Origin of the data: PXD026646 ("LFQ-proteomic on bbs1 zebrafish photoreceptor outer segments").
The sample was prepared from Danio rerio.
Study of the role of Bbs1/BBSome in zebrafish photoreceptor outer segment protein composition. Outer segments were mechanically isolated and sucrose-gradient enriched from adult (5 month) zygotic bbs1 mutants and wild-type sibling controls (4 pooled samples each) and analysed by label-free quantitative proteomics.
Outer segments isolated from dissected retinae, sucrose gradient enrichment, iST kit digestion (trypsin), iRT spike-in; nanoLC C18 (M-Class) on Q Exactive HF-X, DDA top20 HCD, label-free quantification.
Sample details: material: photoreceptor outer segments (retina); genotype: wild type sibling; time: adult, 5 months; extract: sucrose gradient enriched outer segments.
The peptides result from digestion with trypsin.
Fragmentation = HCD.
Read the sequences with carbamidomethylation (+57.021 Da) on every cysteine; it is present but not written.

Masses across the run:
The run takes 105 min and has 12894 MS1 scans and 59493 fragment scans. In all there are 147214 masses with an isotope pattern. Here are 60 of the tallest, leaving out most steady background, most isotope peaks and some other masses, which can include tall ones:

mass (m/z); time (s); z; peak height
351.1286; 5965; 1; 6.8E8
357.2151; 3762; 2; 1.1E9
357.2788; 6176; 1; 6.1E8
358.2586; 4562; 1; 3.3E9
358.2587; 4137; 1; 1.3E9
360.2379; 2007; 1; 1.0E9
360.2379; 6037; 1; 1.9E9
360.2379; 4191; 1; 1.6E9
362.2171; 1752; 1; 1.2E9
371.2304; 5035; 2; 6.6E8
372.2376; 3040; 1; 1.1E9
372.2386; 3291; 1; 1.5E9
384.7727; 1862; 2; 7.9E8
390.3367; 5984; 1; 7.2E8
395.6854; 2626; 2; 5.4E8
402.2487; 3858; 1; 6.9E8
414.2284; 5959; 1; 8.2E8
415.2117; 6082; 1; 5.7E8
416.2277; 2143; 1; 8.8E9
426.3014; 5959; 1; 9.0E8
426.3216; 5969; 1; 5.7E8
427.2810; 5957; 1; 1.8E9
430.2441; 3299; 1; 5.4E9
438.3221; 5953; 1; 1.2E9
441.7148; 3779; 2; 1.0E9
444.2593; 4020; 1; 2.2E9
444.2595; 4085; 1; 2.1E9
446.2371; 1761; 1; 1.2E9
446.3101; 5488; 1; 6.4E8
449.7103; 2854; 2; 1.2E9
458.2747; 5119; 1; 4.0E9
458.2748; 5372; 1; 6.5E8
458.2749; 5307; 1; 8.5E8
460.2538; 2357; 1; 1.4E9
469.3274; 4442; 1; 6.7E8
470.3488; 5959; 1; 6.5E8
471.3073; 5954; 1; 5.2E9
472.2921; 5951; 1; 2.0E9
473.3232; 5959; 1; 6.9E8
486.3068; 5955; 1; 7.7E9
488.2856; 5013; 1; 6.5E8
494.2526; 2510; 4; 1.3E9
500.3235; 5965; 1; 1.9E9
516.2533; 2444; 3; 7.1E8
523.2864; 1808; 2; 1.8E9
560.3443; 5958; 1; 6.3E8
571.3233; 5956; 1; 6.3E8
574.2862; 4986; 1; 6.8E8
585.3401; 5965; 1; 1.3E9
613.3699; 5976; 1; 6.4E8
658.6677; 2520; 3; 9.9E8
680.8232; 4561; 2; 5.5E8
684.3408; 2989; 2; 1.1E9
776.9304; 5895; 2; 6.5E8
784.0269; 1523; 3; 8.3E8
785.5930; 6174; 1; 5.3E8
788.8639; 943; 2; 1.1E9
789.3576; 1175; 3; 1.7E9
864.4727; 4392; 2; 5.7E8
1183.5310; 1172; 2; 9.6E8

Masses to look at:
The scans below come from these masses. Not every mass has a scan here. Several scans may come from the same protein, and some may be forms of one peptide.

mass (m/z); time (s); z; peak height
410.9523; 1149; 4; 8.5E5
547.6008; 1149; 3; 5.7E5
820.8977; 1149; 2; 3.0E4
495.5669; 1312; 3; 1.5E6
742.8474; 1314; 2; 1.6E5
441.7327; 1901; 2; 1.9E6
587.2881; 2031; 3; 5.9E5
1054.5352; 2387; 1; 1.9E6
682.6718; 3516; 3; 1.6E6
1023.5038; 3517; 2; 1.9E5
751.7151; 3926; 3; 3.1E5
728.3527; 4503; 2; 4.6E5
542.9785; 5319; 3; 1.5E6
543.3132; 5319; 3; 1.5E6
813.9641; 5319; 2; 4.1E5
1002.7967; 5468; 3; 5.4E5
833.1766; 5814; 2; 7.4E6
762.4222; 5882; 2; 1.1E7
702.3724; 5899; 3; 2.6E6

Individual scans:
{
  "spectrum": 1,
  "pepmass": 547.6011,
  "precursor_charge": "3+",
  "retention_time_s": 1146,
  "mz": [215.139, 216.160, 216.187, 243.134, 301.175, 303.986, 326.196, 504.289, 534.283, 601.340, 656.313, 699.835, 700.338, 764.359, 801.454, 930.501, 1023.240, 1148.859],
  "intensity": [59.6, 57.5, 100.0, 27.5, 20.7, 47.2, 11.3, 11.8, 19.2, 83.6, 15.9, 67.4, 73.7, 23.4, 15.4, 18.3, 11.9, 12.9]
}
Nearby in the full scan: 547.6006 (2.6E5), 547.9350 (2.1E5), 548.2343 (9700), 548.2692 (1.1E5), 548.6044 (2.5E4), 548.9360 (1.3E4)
Candidates:
- LESEDHESIPSNKR (firm)
Marked peaks:
215.139 → a2
243.134 → b2
301.175 → y5^2
504.289 → y4
534.283 → y9^2
601.340 → y5
656.313 → y11^2
699.835 → y12^2
700.338 → y12^2 M+1
764.359 → y13^2
801.454 → y7
930.501 → y8

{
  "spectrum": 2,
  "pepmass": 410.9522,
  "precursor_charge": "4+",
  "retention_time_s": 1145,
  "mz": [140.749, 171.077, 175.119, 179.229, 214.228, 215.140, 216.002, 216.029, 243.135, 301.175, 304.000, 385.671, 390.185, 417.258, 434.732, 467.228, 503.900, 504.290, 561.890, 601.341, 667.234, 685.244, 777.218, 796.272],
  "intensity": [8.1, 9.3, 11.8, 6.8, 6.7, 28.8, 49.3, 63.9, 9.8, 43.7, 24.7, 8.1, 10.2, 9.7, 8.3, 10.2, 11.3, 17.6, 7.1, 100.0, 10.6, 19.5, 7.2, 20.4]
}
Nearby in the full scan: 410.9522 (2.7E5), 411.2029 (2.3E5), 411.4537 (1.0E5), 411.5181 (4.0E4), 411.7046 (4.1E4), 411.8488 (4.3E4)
The same neutral mass as scan 1, at another charge and at about the same time. The peaks in common include scan 1's b2, y4, y5 and y5^2.
Candidates:
- LESEDHESIPSNKR (good)
Marked peaks:
175.119 → y1
215.140 → a2
243.135 → b2
301.175 → y5^2
417.258 → y3
467.228 → int. HESI
504.290 → y4
601.341 → y5

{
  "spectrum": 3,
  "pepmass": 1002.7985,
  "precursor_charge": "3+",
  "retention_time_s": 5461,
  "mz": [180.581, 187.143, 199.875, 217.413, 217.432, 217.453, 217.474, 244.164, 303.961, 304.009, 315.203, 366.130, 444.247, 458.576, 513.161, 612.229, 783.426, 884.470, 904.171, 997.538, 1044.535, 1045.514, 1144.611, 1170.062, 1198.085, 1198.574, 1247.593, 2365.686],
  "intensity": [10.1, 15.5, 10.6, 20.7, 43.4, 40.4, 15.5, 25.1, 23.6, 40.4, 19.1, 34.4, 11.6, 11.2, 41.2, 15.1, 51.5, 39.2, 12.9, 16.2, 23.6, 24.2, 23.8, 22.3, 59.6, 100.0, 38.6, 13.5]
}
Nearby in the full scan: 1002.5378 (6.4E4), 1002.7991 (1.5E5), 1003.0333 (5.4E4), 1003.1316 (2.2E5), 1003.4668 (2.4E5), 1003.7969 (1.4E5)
Candidates:
- SDYM(+15.99)VGSYGPRPDEYEFLTPLEEAPK (good)
Marked peaks:
244.164 → y2
315.203 → y3
366.130 → b3
444.247 → y4
513.161 → b4
612.229 → b5
783.426 → y7
884.470 → y8
997.538 → y9
1044.535 → y18^2
1144.611 → y10
1198.085 → y21^2
1247.593 → y22^2

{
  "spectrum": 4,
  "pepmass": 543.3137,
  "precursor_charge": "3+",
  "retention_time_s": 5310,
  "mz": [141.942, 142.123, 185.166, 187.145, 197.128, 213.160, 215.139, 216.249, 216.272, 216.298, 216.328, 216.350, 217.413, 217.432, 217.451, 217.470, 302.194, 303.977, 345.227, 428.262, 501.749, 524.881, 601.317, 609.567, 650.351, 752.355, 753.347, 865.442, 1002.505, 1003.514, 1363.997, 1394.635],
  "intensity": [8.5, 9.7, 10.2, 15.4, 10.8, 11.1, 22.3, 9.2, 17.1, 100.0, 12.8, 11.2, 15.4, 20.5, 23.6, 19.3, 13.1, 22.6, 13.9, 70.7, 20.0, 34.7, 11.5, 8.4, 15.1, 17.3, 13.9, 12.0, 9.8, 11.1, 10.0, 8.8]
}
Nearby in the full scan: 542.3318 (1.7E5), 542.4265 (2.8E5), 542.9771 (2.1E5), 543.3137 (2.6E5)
Candidates:
- LTLVVVHIYEDGIR with an M+1 precursor (good)
Marked peaks:
187.145 → a2
197.128 → b2-18
215.139 → b2
345.227 → y3
501.749 → y8^2
650.351 → y11^2
752.355 → y6
865.442 → y7
1002.505 → y8
1003.514 → y8 M+1

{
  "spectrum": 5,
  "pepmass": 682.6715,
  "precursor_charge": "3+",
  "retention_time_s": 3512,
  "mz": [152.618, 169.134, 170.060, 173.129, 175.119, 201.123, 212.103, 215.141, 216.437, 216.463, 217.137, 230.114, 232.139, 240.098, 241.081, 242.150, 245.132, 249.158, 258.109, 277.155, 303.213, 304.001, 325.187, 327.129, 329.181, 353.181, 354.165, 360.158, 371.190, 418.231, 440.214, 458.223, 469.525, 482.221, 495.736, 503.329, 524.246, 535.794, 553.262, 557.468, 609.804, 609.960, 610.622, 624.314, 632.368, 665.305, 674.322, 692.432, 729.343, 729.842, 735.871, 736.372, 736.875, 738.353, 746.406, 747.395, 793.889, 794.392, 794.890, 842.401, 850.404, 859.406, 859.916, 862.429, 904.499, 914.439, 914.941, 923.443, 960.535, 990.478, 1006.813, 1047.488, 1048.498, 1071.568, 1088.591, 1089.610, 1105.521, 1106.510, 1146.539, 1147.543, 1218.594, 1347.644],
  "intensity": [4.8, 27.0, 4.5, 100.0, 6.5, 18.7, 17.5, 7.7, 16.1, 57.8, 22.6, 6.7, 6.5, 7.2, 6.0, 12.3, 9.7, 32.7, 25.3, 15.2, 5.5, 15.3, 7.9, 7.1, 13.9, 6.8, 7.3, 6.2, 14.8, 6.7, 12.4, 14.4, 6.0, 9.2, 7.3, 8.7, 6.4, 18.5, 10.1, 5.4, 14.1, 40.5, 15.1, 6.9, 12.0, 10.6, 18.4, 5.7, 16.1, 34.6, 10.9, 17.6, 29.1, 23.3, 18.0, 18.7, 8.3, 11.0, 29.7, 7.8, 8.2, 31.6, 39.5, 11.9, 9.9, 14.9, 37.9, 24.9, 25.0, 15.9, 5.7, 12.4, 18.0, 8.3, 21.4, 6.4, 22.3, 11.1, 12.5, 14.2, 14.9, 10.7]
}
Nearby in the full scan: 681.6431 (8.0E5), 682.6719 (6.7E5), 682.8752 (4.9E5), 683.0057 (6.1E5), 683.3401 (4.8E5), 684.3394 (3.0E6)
Candidates:
- SLQEIQELDQDDESLRK (firm)
Marked peaks:
173.129 → a2
201.123 → b2
230.114 → int. QE-28
240.098 → int. QE-18
242.150 → int. LQ
258.109 → int. QE
303.213 → y2
329.181 → b3
353.181 → int. LQE-18
371.190 → int. LQE
440.214 → b4-18
458.223 → b4
503.329 → y4
553.262 → y9^2
609.804 → y10^2
632.368 → y5
665.305 → y11-18^2
674.322 → y11^2
729.343 → y12-18^2
729.842 → y12-17^2
738.353 → y12^2
747.395 → y6
794.890 → y13^2
850.404 → y14-18^2
859.406 → y14^2
862.429 → y7
914.439 → y15-18^2
914.941 → y15-17^2
923.443 → y15^2
990.478 → y8
1105.521 → y9
1218.594 → y10
1347.644 → y11
Apparently also in the isolation window: YLQTLNTIAAEK (2+), giving b2 277.155, y4 418.231, y7 746.406, y9 960.535, y10 1088.591

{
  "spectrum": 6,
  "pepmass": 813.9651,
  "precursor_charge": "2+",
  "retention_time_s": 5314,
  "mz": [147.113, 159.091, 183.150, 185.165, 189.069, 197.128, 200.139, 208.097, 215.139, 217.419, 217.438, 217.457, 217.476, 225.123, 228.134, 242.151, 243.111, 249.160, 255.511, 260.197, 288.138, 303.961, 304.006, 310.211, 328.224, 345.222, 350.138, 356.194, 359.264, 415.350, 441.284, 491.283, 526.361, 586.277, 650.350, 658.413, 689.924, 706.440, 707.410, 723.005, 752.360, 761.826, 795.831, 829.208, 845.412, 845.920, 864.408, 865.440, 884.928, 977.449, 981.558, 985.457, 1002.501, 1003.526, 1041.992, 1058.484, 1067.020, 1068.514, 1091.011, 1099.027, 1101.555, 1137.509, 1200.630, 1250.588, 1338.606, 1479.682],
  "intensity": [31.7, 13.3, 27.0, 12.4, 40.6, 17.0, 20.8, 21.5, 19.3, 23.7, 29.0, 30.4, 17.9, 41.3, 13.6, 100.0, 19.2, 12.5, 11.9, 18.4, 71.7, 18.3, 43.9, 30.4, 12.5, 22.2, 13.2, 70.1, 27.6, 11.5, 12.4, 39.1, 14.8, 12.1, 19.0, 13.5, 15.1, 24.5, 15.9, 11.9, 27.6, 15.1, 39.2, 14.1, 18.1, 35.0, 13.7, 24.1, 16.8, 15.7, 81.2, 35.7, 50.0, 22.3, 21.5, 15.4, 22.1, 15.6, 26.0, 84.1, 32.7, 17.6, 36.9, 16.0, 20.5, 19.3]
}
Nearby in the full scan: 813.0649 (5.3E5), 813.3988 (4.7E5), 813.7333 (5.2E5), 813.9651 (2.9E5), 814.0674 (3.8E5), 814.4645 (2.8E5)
Candidates:
- LTLVVVHIYEDGIR (firm)
Marked peaks:
197.128 → b2-18
215.139 → b2
310.211 → b3-18
328.224 → b3
345.222 → y3
526.361 → b5
650.350 → y11^2
752.360 → y6
865.440 → y7
985.457 → y8-17
1002.501 → y8
1101.555 → y9
1200.630 → y10

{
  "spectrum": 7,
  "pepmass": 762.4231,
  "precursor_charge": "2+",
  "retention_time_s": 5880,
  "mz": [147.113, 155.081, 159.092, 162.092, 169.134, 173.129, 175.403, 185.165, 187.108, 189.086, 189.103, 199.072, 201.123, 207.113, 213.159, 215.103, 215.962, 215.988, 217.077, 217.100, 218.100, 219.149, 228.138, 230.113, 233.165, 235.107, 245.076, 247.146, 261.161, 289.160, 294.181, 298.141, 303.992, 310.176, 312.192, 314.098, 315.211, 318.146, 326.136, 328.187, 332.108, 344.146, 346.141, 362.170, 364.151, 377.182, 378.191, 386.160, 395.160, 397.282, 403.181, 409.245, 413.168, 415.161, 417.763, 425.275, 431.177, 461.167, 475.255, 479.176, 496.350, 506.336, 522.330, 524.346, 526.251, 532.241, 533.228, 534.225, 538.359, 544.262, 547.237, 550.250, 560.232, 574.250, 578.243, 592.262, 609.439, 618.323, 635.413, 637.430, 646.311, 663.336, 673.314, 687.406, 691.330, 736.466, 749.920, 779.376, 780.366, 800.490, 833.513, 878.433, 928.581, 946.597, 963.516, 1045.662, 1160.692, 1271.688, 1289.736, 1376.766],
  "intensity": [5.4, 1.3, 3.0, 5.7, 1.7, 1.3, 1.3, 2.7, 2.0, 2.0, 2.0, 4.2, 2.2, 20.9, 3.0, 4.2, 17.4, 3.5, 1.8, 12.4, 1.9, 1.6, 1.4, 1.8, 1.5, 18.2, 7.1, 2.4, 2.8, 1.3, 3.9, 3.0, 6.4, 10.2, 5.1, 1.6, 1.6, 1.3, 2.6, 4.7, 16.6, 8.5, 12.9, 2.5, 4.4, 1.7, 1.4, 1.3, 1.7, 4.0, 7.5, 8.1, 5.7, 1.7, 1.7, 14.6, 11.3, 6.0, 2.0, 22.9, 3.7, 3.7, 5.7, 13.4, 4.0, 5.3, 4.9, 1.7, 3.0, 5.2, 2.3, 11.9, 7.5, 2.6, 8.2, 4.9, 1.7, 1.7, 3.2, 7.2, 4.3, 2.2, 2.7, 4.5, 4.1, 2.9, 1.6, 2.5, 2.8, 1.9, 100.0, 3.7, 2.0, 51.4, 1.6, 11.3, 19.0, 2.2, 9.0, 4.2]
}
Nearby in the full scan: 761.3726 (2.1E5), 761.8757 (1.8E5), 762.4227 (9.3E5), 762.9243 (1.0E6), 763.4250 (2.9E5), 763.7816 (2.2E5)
Candidates:
- FSEDVLPTLLVYK (firm)
Marked peaks:
147.113 → y1
185.165 → int. VL-28
187.108 → int. DV-28
207.113 → a2
213.159 → int. VL
215.103 → int. DV
217.100 → b2-18
235.107 → b2
245.076 → int. ED
294.181 → int. LPT-18
310.176 → y2
312.192 → int. LPT
314.098 → int. SED-18
326.136 → int. EDV-18
328.187 → int. DVL
332.108 → int. SED
344.146 → int. EDV
346.141 → b3-18
364.151 → b3
409.245 → y3
425.275 → int. LPTL
431.177 → int. SEDV
461.167 → b4-18
479.176 → b4
522.330 → y4
524.346 → int. PTLLV
550.250 → a5
560.232 → b5-18
578.243 → b5
635.413 → y5
663.336 → a6
673.314 → b6-18
687.406 → int. PTLLVY
691.330 → b6
736.466 → y6
833.513 → y7
928.581 → y8-18
946.597 → y8
1045.662 → y9
1160.692 → y10
1289.736 → y11
1376.766 → y12

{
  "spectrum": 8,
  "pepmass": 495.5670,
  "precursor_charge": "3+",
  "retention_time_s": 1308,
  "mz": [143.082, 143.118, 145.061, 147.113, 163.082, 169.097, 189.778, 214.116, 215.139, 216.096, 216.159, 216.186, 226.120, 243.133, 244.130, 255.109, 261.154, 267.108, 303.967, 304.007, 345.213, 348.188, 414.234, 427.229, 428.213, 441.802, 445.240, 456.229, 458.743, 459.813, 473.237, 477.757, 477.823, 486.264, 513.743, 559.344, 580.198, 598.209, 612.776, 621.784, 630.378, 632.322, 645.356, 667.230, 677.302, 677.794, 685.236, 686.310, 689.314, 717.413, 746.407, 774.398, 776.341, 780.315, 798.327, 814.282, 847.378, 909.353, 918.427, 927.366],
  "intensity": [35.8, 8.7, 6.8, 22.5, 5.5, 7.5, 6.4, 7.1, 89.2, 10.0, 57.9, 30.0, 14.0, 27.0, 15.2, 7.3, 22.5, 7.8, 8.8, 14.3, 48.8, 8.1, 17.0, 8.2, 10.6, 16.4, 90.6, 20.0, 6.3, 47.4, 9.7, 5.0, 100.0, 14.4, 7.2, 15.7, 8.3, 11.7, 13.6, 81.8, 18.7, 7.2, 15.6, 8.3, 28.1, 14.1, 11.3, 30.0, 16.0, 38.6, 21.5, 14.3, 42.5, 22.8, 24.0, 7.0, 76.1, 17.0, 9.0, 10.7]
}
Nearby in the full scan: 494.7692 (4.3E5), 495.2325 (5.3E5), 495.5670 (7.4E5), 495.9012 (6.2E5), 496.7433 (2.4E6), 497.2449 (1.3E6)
Against scan 2, this peptide measures about 156.10 Da lighter. The peaks in common include scan 2's b2. Shifted by that mass: scan 2's y3 to 261.154 (y2 here), y4 to 348.188 (y3 here), y5 to 445.240 (y4 here).
Candidates:
- LESEDHESIPSNK (firm)
Marked peaks:
147.113 → y1
214.116 → y4-18^2
215.139 → a2
243.133 → b2
244.130 → y2-17
261.154 → y2
267.108 → int. HE
348.188 → y3
427.229 → y4-18
428.213 → y4-17
445.240 → y4
456.229 → y8^2
513.743 → y9^2
612.776 → b11^2
621.784 → y11^2
645.356 → y6
677.302 → y12-18^2
677.794 → y12-17^2
686.310 → y12^2
774.398 → y7
909.353 → b8-18
927.366 → b8
Apparently also in the isolation window: AAASTDYYK (2+), giving b2 143.082, y3 473.237, y5 689.314, y6 776.341, y7 847.378

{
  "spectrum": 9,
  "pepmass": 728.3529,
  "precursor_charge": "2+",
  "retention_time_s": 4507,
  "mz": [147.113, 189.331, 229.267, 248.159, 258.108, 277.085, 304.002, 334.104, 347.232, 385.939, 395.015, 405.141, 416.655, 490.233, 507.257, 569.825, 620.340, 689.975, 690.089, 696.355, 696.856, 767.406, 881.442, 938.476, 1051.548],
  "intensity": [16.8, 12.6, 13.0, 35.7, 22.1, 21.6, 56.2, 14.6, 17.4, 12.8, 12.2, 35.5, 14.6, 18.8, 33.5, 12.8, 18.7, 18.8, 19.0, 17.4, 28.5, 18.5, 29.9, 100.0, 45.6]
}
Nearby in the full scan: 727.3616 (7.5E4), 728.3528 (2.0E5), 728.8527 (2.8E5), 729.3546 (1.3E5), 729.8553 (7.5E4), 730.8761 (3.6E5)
Candidates:
- AGEM(+15.99)LGNFLCVTK (firm)
Marked peaks:
147.113 → y1
248.159 → y2
258.108 → b3
277.085 → int. EM(+15.99)
334.104 → int. GEM(+15.99)
347.232 → y3
405.141 → b4
490.233 → y4-17
507.257 → y4
620.340 → y5
767.406 → y6
881.442 → y7
938.476 → y8
1051.548 → y9

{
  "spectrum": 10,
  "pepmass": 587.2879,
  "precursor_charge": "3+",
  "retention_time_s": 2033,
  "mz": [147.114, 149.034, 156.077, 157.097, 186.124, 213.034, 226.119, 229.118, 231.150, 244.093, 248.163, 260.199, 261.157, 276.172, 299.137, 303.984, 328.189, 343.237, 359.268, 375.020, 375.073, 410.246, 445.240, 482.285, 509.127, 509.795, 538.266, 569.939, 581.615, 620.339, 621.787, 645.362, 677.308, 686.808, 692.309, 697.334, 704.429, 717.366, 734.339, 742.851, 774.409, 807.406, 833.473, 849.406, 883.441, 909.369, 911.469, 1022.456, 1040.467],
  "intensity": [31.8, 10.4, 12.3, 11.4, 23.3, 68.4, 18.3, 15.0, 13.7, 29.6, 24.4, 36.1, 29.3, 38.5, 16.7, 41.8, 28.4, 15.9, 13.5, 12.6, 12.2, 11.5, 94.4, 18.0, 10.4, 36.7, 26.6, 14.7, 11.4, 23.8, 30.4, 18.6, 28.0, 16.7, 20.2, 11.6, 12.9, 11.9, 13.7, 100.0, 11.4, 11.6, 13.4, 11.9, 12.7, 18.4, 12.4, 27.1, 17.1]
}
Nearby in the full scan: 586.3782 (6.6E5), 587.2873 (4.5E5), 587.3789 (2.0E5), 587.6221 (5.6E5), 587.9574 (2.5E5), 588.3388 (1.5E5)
Against scan 8, this peptide measures about 275.16 Da heavier. Recurring here: scan 8's y1, y2, y4, y6, y7 and y11^2.
Candidates:
- FKLESEDHESIPSNK (firm)
Marked peaks:
147.114 → y1
186.124 → b3-18^2
261.157 → y2
276.172 → b2
299.137 → int. PSN
445.240 → y4
538.266 → y14^3
581.615 → p-17^3
621.787 → y11^2
645.362 → y6
677.308 → y12-18^2
734.339 → y13-17^2
742.851 → y13^2
774.409 → y7
849.406 → b7
911.469 → y8

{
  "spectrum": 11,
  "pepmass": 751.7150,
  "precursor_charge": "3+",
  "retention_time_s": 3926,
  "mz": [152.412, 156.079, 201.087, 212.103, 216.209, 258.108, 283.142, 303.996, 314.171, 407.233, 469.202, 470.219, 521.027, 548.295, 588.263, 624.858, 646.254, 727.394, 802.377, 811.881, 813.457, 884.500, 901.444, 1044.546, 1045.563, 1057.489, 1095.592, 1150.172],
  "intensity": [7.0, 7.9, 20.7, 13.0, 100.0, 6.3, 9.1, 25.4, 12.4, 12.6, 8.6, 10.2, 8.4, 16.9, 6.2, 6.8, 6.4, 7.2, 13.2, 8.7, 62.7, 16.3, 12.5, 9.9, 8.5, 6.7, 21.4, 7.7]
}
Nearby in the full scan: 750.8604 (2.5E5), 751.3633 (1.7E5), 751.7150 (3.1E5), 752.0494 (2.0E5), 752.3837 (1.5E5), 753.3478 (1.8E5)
Candidates:
- EALLGSCAVAADPNAPNVQVTR (good)
Marked peaks:
201.087 → b2
212.103 → int. PN
258.108 → int. AAD
283.142 → int. PNA
314.171 → b3
407.233 → y7^2
548.295 → y10^2
802.377 → b8
813.457 → y7
884.500 → y8
901.444 → b9
1095.592 → y10

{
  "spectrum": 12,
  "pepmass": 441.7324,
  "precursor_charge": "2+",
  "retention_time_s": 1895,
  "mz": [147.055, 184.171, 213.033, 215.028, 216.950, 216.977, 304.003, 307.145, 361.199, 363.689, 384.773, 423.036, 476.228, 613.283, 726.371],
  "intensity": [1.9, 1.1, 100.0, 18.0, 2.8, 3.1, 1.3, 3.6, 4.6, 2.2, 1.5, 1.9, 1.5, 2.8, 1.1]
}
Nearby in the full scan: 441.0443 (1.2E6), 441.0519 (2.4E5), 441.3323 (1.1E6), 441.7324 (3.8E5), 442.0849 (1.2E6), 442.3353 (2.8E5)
Candidates:
- GVIHDWR (good)
Marked peaks:
307.145 → y4^2
361.199 → y2
363.689 → y5^2
476.228 → y3
613.283 → y4
726.371 → y5

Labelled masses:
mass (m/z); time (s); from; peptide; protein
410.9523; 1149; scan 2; LESEDHESIPSNKR; pdca
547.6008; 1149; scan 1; LESEDHESIPSNKR; pdca
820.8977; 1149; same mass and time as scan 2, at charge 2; LESEDHESIPSNKR; pdca
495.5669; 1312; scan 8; LESEDHESIPSNK; pdca
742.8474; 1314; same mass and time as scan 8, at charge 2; LESEDHESIPSNK; pdca
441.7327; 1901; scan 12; GVIHDWR; pdca
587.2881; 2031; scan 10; FKLESEDHESIPSNK; pdca
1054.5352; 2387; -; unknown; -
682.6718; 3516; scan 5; SLQEIQELDQDDESLRK; arhgdia
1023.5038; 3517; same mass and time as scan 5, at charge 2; SLQEIQELDQDDESLRK; arhgdia
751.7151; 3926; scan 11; EALLGSCAVAADPNAPNVQVTR; arhgdia
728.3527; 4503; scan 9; AGEM(+15.99)LGNFLCVTK; pdca
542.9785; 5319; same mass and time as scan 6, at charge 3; LTLVVVHIYEDGIR; pdca
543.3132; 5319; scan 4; LTLVVVHIYEDGIR with an M+1 precursor; pdca
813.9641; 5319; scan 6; LTLVVVHIYEDGIR; pdca
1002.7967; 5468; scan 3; SDYM(+15.99)VGSYGPRPDEYEFLTPLEEAPK; arhgdia
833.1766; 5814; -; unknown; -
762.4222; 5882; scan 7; FSEDVLPTLLVYK; pdca
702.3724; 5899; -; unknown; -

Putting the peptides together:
- Scans 1, 2, 4, 6, 7, 8, 9, 10 and 12: 7 peptides of Phosducin (pdca, F8W512). These scans cover residues 19-25, 27-42, 124-137 and 172-197 of its 236 residues.
- Scans 3, 5 and 11: 3 peptides of Rho GDP-dissociation inhibitor 1 (arhgdia, Q802W6). These scans cover residues 33-49, 52-73 and 141-166 of its 203 residues.